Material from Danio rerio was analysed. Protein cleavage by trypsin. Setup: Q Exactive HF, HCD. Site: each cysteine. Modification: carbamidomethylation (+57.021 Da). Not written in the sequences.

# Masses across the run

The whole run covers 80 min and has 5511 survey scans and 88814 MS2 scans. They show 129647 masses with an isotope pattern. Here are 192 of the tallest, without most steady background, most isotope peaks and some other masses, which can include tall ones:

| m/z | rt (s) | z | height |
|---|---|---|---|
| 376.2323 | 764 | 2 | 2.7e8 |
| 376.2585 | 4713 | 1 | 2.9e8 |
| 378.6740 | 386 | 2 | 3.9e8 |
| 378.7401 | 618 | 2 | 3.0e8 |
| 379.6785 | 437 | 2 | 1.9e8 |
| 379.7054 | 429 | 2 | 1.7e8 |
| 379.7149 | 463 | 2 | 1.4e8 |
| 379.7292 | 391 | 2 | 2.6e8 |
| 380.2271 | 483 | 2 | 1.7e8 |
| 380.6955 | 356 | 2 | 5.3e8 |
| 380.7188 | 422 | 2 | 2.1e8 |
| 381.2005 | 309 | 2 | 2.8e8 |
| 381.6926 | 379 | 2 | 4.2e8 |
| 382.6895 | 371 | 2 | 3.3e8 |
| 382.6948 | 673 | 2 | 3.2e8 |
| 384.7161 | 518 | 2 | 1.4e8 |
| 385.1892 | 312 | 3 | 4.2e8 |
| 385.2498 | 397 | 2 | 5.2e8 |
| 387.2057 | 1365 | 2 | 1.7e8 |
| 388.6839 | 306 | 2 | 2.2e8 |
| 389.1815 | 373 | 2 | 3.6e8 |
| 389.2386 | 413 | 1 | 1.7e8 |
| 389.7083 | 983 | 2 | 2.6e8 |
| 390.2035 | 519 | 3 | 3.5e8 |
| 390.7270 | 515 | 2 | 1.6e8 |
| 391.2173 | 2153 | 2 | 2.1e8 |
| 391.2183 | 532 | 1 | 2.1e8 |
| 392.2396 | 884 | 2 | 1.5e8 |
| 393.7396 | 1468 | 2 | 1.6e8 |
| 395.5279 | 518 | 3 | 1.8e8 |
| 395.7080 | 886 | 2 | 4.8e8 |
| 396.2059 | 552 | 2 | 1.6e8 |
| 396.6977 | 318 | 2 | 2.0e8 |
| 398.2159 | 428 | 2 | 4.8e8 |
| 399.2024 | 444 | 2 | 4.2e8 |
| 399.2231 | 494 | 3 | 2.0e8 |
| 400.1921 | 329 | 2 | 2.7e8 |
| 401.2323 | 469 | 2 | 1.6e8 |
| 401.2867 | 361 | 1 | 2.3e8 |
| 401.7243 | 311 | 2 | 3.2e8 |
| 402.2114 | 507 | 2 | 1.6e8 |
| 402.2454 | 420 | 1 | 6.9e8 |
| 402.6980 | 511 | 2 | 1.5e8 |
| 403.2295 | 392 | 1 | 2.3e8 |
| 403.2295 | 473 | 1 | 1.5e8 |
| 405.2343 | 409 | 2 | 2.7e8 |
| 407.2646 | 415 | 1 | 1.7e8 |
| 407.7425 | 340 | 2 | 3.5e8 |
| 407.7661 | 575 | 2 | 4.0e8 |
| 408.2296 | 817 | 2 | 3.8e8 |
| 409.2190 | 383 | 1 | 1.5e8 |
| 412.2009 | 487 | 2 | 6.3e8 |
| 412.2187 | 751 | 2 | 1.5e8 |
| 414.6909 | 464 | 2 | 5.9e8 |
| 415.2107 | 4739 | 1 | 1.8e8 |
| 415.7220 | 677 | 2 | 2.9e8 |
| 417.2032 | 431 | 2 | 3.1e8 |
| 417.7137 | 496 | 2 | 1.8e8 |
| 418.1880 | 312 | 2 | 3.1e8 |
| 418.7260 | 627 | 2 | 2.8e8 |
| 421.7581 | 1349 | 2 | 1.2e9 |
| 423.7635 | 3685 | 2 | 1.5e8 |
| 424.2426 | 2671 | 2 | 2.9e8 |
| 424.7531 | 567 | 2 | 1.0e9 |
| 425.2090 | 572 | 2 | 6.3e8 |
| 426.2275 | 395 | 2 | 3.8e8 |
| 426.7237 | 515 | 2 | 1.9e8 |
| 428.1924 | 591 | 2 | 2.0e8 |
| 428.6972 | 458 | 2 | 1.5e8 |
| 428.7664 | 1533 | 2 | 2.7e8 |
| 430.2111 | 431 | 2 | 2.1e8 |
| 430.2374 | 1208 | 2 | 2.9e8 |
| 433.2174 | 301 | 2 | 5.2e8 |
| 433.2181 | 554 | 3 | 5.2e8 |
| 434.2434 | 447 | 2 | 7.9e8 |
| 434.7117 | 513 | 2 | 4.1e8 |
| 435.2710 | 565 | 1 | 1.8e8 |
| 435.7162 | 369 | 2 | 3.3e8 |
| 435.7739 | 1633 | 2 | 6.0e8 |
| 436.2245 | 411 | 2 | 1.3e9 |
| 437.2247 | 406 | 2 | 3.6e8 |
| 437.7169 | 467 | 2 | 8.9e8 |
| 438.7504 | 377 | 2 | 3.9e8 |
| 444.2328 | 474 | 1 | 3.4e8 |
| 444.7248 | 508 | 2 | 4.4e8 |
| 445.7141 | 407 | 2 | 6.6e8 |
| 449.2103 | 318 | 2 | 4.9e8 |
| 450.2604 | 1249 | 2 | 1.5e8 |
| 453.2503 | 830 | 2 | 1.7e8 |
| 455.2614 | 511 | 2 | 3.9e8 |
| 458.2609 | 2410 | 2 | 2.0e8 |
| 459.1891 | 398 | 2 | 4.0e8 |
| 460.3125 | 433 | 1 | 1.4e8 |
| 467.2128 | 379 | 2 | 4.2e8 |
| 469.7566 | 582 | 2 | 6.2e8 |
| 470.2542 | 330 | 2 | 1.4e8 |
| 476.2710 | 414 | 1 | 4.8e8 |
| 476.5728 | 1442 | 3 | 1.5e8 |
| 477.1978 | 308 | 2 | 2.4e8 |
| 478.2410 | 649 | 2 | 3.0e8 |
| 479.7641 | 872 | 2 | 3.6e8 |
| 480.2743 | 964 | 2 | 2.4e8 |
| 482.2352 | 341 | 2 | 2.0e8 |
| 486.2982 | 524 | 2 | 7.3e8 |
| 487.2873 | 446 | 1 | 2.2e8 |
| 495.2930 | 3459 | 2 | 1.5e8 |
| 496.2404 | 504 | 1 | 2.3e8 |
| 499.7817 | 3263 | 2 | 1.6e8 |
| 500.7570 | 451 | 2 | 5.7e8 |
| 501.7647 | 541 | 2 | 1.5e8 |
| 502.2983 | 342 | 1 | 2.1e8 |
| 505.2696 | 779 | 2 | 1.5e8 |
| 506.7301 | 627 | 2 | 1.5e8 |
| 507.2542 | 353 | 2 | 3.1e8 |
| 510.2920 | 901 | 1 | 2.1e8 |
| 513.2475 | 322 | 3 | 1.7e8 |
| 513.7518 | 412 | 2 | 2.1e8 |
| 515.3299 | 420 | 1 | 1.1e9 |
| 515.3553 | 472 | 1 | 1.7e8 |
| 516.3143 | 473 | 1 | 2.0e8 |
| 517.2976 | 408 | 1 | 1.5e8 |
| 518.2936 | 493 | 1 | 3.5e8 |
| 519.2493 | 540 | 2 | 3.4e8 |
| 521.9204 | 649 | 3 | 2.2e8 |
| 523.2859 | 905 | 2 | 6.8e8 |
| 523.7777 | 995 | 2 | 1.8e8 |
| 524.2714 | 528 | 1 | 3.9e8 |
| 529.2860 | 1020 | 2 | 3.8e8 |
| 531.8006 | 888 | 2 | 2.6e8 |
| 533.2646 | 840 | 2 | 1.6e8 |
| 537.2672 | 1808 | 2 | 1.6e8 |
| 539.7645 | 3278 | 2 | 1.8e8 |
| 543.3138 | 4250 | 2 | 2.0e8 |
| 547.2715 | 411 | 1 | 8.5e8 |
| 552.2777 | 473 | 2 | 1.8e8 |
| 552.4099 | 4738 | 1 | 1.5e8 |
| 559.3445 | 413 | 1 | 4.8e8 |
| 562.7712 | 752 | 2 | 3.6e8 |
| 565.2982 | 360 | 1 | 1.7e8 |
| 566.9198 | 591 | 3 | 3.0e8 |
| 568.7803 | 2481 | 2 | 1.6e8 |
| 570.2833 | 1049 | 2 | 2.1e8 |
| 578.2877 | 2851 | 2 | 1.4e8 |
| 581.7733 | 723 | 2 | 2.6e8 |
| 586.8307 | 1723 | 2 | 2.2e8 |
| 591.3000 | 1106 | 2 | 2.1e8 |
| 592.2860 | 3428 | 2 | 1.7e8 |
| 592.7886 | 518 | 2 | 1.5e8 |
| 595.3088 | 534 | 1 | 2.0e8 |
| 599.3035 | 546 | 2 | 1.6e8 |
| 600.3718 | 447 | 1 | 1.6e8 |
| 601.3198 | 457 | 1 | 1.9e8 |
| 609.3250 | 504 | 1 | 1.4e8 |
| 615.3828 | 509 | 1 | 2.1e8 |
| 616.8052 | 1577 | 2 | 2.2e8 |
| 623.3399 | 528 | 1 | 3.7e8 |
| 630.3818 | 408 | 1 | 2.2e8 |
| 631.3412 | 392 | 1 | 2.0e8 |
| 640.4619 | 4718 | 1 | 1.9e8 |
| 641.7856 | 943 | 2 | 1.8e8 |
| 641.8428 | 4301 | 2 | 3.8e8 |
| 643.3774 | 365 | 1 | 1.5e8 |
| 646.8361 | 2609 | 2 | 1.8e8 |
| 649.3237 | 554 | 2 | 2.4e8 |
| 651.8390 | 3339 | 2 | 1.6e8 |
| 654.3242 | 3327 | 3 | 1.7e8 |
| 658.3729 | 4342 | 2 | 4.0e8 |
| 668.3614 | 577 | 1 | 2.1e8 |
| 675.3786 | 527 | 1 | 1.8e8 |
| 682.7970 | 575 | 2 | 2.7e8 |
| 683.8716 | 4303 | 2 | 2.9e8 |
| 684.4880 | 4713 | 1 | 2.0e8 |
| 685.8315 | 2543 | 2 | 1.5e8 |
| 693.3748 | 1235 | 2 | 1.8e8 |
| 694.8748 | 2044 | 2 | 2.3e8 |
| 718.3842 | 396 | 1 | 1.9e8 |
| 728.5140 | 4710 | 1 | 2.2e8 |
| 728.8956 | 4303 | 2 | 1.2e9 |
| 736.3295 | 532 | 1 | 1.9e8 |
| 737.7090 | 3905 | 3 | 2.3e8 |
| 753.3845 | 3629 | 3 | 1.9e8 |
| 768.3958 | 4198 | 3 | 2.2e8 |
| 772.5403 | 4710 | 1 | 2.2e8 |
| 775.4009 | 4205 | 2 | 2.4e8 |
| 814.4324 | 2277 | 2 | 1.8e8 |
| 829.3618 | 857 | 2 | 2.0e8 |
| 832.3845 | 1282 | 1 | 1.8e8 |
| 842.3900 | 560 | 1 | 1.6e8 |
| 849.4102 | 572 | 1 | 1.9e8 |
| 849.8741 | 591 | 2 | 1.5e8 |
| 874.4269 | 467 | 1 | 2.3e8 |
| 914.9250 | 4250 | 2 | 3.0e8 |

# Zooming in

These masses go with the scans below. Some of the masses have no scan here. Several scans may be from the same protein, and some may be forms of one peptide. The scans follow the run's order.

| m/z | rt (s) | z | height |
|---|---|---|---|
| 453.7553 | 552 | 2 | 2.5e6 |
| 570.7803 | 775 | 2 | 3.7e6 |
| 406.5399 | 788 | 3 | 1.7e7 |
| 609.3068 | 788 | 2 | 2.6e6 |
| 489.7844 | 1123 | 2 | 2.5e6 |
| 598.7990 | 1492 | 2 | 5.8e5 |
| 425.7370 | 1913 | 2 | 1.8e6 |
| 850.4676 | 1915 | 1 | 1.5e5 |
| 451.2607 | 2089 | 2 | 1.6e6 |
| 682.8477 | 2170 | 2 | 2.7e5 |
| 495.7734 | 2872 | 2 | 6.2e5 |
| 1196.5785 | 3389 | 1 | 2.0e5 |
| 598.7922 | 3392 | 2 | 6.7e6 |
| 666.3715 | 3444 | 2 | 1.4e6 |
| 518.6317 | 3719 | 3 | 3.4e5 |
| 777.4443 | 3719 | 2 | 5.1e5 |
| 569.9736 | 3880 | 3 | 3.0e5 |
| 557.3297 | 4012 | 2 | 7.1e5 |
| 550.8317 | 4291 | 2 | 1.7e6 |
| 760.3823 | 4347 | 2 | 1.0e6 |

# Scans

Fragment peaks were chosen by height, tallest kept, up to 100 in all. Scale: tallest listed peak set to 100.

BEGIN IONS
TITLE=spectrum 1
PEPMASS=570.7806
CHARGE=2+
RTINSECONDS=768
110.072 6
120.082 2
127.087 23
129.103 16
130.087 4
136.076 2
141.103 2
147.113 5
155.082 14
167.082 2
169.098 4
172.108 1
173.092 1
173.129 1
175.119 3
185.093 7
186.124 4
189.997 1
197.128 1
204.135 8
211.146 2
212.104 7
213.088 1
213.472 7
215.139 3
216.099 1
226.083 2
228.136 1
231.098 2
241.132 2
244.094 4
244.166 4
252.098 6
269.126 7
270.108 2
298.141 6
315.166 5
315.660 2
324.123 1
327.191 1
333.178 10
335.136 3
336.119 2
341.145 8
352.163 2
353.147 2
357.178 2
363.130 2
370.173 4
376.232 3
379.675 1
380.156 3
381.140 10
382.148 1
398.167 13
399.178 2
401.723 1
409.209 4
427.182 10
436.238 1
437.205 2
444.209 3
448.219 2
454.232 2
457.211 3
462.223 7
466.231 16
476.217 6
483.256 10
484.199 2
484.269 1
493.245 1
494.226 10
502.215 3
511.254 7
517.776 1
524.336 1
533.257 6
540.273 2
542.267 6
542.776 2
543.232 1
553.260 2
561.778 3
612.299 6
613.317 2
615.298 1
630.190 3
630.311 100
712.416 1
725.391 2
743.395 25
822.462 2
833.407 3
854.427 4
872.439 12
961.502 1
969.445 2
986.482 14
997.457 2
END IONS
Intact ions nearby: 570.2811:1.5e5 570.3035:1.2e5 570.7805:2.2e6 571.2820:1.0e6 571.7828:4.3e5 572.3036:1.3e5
Ion assignments: nothing assigned
Suggested sequence: no confident match

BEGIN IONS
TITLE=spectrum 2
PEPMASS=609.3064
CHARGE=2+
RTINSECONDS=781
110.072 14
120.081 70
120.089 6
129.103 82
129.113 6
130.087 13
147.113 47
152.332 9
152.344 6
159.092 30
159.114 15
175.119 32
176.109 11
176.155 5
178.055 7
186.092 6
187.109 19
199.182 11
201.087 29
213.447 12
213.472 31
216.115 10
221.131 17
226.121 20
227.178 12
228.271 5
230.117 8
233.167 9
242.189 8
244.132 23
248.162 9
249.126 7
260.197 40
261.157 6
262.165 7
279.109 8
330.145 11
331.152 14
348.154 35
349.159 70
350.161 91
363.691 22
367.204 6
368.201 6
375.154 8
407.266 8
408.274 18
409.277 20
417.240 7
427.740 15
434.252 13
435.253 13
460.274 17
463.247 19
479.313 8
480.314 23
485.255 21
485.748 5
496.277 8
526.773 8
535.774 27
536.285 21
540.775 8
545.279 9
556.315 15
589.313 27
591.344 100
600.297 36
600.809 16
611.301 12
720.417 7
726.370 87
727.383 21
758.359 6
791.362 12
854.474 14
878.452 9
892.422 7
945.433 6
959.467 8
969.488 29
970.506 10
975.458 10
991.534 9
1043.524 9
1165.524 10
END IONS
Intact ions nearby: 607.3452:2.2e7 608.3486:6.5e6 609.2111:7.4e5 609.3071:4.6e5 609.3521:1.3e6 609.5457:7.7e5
Ion assignments: 110.07 = H immonium, 120.08 = F immonium, 159.09 = W immonium, 175.12 = y1, 221.13 = a2, 249.13 = b2, 363.69 = y5++, 427.74 = y6++, 460.27 = y3, 485.26 = y7++, 526.77 = y8-H2O++, 535.77 = y8++, 589.31 = y4, 600.30 = parent-H2O++, 600.81 = parent-NH3++, 611.30 = b5-H2O, 726.37 = y5, 758.36 = b6, 854.47 = y6, 969.49 = y7, 1043.52 = b8
Suggested sequence: FTDKHEWVR (confidence 99%)

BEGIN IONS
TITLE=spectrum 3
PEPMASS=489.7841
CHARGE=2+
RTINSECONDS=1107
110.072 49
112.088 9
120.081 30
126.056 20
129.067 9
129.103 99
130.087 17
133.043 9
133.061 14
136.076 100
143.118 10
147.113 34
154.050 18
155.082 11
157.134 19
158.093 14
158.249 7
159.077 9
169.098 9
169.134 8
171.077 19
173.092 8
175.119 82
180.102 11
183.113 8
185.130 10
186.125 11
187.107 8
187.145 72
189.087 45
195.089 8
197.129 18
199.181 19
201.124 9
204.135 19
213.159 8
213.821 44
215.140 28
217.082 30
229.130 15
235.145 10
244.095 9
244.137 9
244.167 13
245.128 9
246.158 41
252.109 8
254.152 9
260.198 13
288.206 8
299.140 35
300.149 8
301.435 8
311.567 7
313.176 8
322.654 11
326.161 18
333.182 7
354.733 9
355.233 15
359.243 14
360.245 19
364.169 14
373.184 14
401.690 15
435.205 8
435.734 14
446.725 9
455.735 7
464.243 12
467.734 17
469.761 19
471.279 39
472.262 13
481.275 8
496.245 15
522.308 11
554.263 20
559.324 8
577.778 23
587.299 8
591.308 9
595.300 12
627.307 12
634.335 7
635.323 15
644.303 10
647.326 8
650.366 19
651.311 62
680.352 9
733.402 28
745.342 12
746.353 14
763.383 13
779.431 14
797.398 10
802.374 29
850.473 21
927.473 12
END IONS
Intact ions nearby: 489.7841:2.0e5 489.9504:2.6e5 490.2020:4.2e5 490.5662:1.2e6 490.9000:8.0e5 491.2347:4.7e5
Ion assignments: 120.08 = F immonium, 129.10 = y1-H2O, 130.09 = y1-NH3, 147.11 = y1, 183.11 = b2-NH3, 186.13 = y2-H2O, 187.11 = y2-NH3, 204.14 = y2, 333.18 = y3, 481.28 = parent-NH3++, 680.35 = y6, 779.43 = y7, 850.47 = y8
Suggested sequence: KAVSFLEGK (confidence 85%)

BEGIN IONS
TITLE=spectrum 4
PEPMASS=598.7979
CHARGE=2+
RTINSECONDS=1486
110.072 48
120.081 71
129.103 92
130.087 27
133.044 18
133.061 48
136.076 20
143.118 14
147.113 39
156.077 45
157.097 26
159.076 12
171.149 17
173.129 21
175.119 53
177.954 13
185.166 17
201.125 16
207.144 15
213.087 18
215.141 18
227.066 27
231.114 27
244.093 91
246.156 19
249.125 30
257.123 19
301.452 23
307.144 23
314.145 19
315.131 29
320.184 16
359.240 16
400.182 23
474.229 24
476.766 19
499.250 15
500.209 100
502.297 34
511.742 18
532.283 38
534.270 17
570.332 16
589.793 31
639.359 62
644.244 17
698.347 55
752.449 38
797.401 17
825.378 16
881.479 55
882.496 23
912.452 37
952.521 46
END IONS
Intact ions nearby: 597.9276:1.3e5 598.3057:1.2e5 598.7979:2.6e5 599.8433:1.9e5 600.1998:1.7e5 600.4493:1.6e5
Ion assignments: 110.07 = H immonium, 129.10 = a2, 156.08 = y1, 157.10 = b2, 244.09 = int(GEG), 257.12 = y2, 314.15 = y3, 400.18 = b4, 499.25 = b5, 500.21 = y5, 511.74 = y10-H2O++, 589.79 = parent-H2O++, 698.35 = y7, 912.45 = y9
Suggested sequence: GVQDVVVGEGTH (confidence 99%)

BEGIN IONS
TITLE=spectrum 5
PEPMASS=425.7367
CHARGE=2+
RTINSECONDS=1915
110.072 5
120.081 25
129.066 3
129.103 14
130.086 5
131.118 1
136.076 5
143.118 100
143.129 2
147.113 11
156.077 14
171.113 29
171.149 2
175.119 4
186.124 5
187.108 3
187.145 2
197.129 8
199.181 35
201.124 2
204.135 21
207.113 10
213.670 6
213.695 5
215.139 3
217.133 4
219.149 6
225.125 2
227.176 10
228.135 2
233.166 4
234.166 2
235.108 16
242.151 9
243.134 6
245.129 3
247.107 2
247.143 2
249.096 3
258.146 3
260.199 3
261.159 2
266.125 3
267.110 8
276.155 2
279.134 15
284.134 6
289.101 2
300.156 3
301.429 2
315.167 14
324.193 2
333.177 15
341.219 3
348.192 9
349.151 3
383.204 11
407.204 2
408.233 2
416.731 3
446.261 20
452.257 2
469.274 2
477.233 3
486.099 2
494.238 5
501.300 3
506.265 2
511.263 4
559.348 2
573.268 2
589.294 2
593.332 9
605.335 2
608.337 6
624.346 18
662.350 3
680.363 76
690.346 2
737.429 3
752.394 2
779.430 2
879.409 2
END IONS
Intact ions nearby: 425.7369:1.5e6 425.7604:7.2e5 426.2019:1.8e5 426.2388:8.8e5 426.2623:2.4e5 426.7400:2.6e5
Against scan 3, the neutral mass is about 128.09 Da lighter. The peaks in common include scan 3's y1, y2, y3, y6 and y7.
Ion assignments: 120.08 = F immonium, 129.10 = y1-H2O, 130.09 = y1-NH3, 143.12 = a2, 147.11 = y1, 171.11 = b2, 186.12 = y2-H2O, 187.11 = y2-NH3, 204.14 = y2, 207.11 = int(SF-CO), 215.14 = int(LE-CO), 225.13 = int(LE-H2O), 233.17 = int(FL-CO), 235.11 = int(SF), 243.13 = int(LE), 258.15 = b3, 261.16 = int(FL), 300.16 = int(LEG), 315.17 = y3-H2O, 333.18 = y3, 348.19 = int(SFL), 416.73 = parent-H2O++, 446.26 = y4, 477.23 = int(SFLE), 593.33 = y5, 662.35 = y6-H2O, 680.36 = y6, 779.43 = y7
Suggested sequence: AVSFLEGK (confidence 99%)

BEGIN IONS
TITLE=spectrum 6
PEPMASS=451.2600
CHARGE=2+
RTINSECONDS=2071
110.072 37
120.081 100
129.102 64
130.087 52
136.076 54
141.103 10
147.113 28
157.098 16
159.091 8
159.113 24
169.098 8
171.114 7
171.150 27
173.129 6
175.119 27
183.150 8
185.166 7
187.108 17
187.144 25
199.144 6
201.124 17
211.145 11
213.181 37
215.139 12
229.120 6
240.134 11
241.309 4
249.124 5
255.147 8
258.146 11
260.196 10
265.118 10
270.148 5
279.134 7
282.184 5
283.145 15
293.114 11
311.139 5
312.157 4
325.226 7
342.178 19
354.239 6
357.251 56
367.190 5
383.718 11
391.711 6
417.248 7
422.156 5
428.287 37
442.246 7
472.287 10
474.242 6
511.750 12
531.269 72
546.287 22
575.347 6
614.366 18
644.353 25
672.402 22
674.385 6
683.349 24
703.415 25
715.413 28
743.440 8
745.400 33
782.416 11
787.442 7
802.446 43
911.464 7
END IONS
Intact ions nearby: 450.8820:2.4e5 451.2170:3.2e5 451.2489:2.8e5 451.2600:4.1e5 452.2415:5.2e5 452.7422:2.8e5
Ion assignments: 129.10 = y1-H2O, 130.09 = y1-NH3, 147.11 = y1, 159.09 = W immonium, 159.11 = a2, 169.10 = b2-H2O, 187.11 = b2, 260.20 = y2, 270.15 = b3-H2O, 282.18 = int(APL), 357.25 = y3, 428.29 = y4, 474.24 = b4, 614.37 = y5, 715.41 = y6, 802.45 = y7
Suggested sequence: VSTWAPLK (confidence 99%)
Likely interfering peptide: FYEEVHELER, charge 3, m/z 450.88; its peaks: 175.12 = y1, 311.14 = b2, 417.25 = y3, 546.29 = y4, 683.35 = y5, 782.42 = y6, 911.46 = y7

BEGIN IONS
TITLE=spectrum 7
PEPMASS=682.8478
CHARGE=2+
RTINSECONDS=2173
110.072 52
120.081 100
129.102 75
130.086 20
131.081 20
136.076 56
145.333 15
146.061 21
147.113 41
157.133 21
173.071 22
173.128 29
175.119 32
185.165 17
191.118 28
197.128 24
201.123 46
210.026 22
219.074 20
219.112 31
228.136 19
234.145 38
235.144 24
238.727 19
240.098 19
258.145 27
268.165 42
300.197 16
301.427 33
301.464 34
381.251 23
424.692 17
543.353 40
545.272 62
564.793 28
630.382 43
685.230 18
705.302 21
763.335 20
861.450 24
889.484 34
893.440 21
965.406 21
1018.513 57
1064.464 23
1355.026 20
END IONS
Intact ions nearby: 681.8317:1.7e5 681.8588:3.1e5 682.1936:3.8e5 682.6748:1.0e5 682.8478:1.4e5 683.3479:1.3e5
Ion assignments: 120.08 = F immonium, 129.10 = y1-H2O, 130.09 = y1-NH3, 147.11 = y1, 191.12 = a2, 219.11 = b2, 234.15 = y2, 543.35 = y5, 564.79 = y10-H2O++, 630.38 = y6, 889.48 = y8, 1018.51 = y9
Suggested sequence: FAQECVSPLVSK (confidence 99%)

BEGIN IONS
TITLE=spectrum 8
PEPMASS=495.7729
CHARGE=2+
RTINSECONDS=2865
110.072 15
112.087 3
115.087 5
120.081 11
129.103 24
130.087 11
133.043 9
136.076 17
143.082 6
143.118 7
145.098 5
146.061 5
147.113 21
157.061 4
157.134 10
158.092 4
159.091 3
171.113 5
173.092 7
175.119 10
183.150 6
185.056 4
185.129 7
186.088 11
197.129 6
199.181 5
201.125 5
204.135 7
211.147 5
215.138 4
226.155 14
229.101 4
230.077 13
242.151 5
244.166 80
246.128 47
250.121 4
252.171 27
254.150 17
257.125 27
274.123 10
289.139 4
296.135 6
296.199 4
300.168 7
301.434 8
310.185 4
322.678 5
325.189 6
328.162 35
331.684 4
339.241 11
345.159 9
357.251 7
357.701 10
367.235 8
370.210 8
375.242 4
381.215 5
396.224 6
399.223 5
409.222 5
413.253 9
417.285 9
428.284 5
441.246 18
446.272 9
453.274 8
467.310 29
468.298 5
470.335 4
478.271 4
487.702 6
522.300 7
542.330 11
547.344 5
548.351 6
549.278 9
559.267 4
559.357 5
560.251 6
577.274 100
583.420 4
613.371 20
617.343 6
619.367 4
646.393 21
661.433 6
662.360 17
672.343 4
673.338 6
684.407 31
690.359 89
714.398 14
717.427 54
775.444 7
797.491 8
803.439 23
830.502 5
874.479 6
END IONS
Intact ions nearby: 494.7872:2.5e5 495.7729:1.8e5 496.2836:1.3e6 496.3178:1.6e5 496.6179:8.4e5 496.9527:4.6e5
Ion assignments: 112.09 = R-NH3 immonium, 133.04 = a1, 158.09 = y1-NH3, 175.12 = y1, 246.13 = a2, 274.12 = b2, 345.16 = b3, 375.24 = y3, 446.27 = y4, 542.33 = y5-NH3, 559.36 = y5, 646.39 = y6, 717.43 = y7, 830.50 = y8
Suggested sequence: CLASLASLR (confidence 99%)

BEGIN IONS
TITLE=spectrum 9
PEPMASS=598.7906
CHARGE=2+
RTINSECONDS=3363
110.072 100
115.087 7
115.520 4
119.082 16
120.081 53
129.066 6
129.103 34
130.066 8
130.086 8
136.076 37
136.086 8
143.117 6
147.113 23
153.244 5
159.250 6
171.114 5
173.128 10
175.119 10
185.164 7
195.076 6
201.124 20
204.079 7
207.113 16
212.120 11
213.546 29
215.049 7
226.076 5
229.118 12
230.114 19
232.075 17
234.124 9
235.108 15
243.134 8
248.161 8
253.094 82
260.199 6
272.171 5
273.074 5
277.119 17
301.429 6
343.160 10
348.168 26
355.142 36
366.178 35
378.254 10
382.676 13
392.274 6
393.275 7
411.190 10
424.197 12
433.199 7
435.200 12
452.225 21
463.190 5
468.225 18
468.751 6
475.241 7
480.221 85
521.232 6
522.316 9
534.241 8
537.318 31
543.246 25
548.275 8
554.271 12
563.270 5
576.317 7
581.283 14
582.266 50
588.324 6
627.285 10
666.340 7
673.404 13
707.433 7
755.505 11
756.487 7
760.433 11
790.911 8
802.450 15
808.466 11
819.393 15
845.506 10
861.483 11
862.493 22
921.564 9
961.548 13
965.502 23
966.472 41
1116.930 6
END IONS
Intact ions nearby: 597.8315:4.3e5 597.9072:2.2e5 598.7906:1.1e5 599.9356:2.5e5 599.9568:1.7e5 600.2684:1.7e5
Ion assignments: 129.10 = y1-H2O, 130.09 = y1-NH3, 136.08 = Y immonium, 147.11 = y1, 204.08 = a2, 232.08 = b2, 260.20 = y2, 554.27 = y9-H2O++, 563.27 = y9++, 673.40 = y6, 802.45 = y7, 965.50 = y8
Suggested sequence: ACYEGGWLIK (confidence 90%)

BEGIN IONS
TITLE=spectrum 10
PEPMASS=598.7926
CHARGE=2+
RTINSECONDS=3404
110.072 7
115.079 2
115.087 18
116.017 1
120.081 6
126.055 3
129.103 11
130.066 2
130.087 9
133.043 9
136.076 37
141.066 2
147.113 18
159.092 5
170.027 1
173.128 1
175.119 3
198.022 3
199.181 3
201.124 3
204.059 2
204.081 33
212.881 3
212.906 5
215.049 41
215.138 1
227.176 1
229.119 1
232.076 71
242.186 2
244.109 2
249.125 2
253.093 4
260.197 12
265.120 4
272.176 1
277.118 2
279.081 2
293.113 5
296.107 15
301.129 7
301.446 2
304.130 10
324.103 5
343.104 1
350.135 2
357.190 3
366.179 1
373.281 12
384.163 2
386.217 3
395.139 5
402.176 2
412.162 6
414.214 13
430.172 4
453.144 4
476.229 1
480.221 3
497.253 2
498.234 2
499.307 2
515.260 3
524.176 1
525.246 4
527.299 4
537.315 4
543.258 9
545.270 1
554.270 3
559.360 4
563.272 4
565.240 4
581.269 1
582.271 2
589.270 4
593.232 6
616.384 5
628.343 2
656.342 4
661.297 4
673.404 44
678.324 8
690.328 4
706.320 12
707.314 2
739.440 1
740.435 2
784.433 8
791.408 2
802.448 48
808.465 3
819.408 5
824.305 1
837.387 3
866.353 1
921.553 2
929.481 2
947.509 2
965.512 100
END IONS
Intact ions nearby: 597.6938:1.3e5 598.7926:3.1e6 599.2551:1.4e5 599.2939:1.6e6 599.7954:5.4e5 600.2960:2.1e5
Same precursor as scan 9. The peaks in common include that scan's b2, y1, y2, y6, y7, y8 and y9++.
Ion assignments: 129.10 = y1-H2O, 130.09 = y1-NH3, 133.04 = C(cam) immonium, 136.08 = Y immonium, 147.11 = y1, 159.09 = W immonium, 199.18 = int(LI-CO), 204.08 = a2, 227.18 = int(LI), 232.08 = b2, 242.19 = y2-H2O, 244.11 = int(GW), 260.20 = y2, 265.12 = int(YE-CO), 293.11 = int(YE), 296.11 = int(CY-CO), 301.13 = int(GGW), 324.10 = int(CY), 350.14 = int(YEG), 357.19 = int(GWL), 373.28 = y3, 395.14 = b3, 414.21 = int(GGWL), 430.17 = int(EGGW), 453.14 = int(CYE), 524.18 = b4, 554.27 = y9-H2O++, 559.36 = y4, 563.27 = y9++, 616.38 = y5, 673.40 = y6, 784.43 = y7-H2O, 802.45 = y7, 824.31 = b7, 965.51 = y8
Suggested sequence: ACYEGGWLIK (confidence 99%)

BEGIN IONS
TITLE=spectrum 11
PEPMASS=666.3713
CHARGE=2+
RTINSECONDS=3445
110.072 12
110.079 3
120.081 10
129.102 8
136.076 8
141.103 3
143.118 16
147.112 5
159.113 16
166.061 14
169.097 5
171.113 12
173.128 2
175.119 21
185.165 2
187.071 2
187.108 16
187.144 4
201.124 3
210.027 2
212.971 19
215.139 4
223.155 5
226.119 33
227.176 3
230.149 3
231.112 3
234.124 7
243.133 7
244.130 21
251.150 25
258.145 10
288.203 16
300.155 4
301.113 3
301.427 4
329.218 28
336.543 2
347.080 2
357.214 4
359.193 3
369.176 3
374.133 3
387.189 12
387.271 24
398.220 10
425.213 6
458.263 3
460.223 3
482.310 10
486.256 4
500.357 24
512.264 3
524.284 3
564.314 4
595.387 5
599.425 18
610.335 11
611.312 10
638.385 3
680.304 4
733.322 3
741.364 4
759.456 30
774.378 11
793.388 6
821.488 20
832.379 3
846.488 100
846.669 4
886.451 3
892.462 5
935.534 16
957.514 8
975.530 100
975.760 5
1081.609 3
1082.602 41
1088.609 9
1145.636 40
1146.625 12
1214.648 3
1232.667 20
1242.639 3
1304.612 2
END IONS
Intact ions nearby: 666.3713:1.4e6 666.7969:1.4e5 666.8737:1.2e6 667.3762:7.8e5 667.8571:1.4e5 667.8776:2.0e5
Ion assignments: 143.12 = int(GL-CO), 159.11 = a2, 169.10 = b2-H2O, 171.11 = int(GL), 175.12 = y1, 187.11 = b2, 215.14 = int(LE-CO), 226.12 = b3-H2O, 243.13 = int(LE), 244.13 = b3, 258.15 = int(SGL), 288.20 = y2, 300.16 = int(GLE), 329.22 = a4, 357.21 = b4, 387.19 = int(SGLE), 387.27 = y3, 458.26 = a5, 460.22 = int(SCVI), 486.26 = b5, 500.36 = y4, 564.31 = y10-H2O++, 599.43 = y5, 733.32 = b7, 759.46 = y6, 846.49 = y7, 957.51 = y8-H2O, 975.53 = y8, 1088.61 = y9, 1145.64 = y10, 1214.65 = y11-H2O, 1232.67 = y11
Suggested sequence: VSGLESCVIVIR (confidence 99%)

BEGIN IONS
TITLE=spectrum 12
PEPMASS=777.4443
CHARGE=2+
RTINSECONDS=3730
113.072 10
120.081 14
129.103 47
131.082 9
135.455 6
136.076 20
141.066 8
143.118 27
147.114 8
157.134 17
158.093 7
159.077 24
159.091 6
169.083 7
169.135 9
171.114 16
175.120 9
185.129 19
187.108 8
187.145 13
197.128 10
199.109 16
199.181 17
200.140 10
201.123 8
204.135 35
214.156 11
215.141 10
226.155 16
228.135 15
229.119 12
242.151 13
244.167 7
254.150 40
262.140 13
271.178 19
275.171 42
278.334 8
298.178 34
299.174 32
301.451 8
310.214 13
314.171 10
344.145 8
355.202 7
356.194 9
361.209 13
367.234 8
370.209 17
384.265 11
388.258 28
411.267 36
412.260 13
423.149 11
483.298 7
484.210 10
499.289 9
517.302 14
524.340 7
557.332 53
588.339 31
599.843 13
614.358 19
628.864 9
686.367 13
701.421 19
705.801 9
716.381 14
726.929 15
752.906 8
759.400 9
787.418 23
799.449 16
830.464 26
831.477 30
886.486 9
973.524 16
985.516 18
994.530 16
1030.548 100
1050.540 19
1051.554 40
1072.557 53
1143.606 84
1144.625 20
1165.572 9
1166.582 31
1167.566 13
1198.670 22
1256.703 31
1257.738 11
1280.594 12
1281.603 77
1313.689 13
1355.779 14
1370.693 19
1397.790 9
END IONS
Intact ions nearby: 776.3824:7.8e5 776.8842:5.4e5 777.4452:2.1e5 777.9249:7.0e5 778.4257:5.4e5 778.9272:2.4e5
Ion assignments: 136.08 = Y immonium, 158.09 = y1-NH3, 171.11 = a2, 175.12 = y1, 199.11 = b2, 298.18 = b3, 310.21 = int(PVL), 411.27 = b4, 524.34 = b5, 599.84 = b12-H2O++, 628.86 = y11++, 716.38 = y5, 726.93 = y13++, 787.42 = y6, 886.49 = y7, 973.52 = y8, 1030.55 = y9, 1143.61 = y10, 1198.67 = b12-H2O, 1256.70 = y11, 1355.78 = y12
Suggested sequence: TPVLLGSVAHQIYR (confidence 99%)

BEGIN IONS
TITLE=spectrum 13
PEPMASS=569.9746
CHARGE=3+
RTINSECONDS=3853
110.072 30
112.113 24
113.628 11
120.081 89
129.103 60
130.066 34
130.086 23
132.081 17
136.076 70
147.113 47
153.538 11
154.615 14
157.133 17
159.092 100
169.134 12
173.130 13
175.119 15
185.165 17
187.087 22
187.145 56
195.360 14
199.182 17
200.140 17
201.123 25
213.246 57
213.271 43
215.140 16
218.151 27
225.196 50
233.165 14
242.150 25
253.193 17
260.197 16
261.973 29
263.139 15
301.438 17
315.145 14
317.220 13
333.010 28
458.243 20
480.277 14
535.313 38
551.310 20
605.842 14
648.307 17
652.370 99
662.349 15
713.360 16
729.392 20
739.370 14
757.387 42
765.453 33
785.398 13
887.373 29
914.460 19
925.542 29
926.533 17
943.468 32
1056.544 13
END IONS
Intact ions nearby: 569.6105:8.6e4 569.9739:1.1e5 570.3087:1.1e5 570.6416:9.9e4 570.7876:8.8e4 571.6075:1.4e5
Ion assignments: 129.10 = y1-H2O, 130.09 = y1-NH3, 136.08 = Y immonium, 147.11 = y1, 159.09 = W immonium, 200.14 = y2-H2O, 201.12 = a2, 218.15 = y2, 317.22 = y3, 480.28 = y4, 652.37 = y6, 662.35 = y12++, 729.39 = a7, 739.37 = b7-H2O, 757.39 = b7, 765.45 = y7, 943.47 = b8, 1056.54 = b9
Suggested sequence: IDRPSSTWLTAYVAK (confidence 99%)

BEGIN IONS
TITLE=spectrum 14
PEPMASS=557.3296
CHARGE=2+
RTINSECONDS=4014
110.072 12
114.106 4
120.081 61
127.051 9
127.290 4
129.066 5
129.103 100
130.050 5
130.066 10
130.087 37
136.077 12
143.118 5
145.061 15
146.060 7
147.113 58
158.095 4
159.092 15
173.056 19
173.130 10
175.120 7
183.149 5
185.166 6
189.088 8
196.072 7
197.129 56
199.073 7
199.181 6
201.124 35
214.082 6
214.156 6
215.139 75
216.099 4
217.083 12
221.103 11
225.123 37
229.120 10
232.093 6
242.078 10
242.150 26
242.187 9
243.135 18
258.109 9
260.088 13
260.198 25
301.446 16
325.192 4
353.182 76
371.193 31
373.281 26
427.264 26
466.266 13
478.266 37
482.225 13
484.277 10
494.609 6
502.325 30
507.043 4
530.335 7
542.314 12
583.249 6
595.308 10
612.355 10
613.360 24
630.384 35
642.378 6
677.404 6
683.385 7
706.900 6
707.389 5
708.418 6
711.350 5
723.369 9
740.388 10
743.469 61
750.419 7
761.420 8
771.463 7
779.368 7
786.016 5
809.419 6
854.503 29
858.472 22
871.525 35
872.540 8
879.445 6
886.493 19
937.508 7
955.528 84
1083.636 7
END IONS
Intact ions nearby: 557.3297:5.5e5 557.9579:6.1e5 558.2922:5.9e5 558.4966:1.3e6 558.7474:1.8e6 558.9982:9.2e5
Ion assignments: 129.10 = y1-H2O, 130.09 = y1-NH3, 147.11 = y1, 214.16 = int(LQ-CO), 215.14 = a2, 225.12 = b2-H2O, 242.15 = int(LQ), 242.19 = y2-H2O, 243.14 = b2, 258.11 = int(QE), 260.20 = y2, 353.18 = b3-H2O, 371.19 = b3, 373.28 = y3, 427.26 = y7-H2O++, 466.27 = b4-H2O, 484.28 = b4, 502.33 = y4, 595.31 = b5-NH3, 613.36 = y5-NH3, 630.38 = y5, 723.37 = b6-H2O, 743.47 = y6, 854.50 = y7-NH3, 871.53 = y7
Suggested sequence: ELQLQELIK (confidence 99%)

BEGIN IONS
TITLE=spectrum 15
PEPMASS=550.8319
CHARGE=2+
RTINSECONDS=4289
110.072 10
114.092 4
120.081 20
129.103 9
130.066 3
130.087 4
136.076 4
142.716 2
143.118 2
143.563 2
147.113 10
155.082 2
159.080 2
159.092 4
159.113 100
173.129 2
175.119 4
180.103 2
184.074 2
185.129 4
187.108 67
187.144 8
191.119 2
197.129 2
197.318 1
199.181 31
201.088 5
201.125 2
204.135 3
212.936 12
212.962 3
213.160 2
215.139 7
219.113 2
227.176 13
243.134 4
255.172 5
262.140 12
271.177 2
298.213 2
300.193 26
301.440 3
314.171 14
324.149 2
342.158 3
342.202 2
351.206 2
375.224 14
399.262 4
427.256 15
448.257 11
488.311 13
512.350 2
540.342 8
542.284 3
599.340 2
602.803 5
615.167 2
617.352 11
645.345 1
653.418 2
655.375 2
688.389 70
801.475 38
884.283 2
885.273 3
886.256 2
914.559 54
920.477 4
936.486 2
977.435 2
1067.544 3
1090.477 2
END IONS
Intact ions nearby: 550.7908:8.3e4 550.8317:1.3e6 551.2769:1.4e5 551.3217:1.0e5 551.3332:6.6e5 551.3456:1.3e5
Ion assignments: 129.10 = y1-H2O, 130.09 = y1-NH3, 147.11 = y1, 159.11 = a2, 185.13 = int(IA), 187.11 = b2, 199.18 = int(LI-CO), 201.09 = int(AE), 213.16 = int(VL), 215.14 = int(EI-CO), 227.18 = int(LI), 243.13 = int(EI), 262.14 = y2, 298.21 = int(LIA), 300.19 = b3, 314.17 = int(IAE), 342.20 = int(ILD), 375.22 = y3, 427.26 = int(LIAE), 488.31 = y4, 599.34 = y5-H2O, 617.35 = y5, 688.39 = y6, 801.48 = y7, 914.56 = y8
Suggested sequence: SVLIAEILDK (confidence 99%)

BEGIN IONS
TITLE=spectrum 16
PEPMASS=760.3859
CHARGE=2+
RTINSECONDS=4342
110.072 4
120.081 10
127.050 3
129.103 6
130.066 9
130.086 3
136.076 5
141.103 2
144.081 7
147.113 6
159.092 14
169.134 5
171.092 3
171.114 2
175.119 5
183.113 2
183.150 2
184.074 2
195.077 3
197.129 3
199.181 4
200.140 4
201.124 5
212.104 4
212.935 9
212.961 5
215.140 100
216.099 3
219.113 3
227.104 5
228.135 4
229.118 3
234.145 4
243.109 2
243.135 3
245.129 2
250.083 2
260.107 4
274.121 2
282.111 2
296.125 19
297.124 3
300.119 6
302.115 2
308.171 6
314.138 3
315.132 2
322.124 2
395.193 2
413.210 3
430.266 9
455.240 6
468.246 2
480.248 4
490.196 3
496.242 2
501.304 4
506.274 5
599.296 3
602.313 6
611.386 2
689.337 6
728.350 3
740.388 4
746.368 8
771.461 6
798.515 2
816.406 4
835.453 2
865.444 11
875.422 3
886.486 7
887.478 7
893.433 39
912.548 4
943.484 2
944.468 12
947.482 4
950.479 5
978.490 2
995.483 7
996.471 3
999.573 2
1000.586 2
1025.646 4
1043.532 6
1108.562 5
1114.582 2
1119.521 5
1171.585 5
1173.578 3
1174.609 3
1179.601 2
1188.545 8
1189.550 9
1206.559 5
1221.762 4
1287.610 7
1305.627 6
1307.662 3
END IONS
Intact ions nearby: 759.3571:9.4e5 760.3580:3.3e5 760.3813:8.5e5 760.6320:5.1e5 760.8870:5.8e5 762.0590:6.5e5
Ion assignments: 110.07 = H immonium, 120.08 = F immonium, 171.11 = b2, 197.13 = y2-H2O, 215.14 = y2, 308.17 = b3, 455.24 = b4, 602.31 = b5, 689.34 = b6, 728.35 = b7-H2O, 746.37 = b7, 875.42 = b8-H2O, 893.43 = b8, 1119.52 = b10, 1188.55 = b11-H2O, 1189.55 = b11-H2O isotope, 1206.56 = b11, 1287.61 = b12-H2O, 1305.63 = b12
Suggested sequence: VAHFFSGFPESVPV (confidence 99%)

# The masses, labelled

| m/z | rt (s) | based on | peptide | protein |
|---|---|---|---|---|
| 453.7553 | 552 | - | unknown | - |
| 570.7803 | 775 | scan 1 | unknown | - |
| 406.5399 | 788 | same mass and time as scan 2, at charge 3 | FTDKHEWVR | gcshb |
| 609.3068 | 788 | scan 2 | FTDKHEWVR | gcshb |
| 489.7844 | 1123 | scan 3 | KAVSFLEGK | c3a.1 |
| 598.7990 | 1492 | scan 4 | GVQDVVVGEGTH | phb |
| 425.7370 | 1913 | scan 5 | AVSFLEGK | c3a.1 |
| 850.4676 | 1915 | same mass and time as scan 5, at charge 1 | AVSFLEGK | c3a.1 |
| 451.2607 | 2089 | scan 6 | VSTWAPLK | ilf3a |
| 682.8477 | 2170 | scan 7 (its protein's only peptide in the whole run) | FAQECVSPLVSK | acadsb (rests on one peptide) |
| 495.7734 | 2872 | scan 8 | CLASLASLR | ilf3a |
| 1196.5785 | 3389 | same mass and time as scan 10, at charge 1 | ACYEGGWLIK | gcshb |
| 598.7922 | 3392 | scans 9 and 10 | ACYEGGWLIK | gcshb |
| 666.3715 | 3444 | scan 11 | VSGLESCVIVIR | ilf3a |
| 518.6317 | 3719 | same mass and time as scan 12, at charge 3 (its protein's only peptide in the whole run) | TPVLLGSVAHQIYR | hibadhb (rests on one peptide) |
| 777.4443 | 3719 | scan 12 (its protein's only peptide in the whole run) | TPVLLGSVAHQIYR | hibadhb (rests on one peptide) |
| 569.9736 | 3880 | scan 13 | IDRPSSTWLTAYVAK | c3a.1 |
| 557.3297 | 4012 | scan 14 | ELQLQELIK | myg1 |
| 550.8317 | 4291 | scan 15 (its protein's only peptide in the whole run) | SVLIAEILDK | rnmt (rests on one peptide) |
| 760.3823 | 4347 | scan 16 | VAHFFSGFPESVPV | acaa1 |

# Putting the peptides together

- Scans 2, 9 and 10: 2 peptides of Glycine cleavage system H protein (gcshb, Q6DGX4). These scans cover residues 54-62 and 138-147 of its 174 residues.
- Scans 3, 5 and 13: 3 peptides of Complement C3a.1 precursor (c3a.1, A0A8M1P7C1). These scans cover residues 1053-1067 and 1153-1161 of its 1643 residues.
- Scans 6, 8 and 11: 3 peptides of Interleukin enhancer-binding factor 3a (ilf3a, F1QZW7). These scans cover residues 279-287, 296-307 and 316-323 of its 820 residues.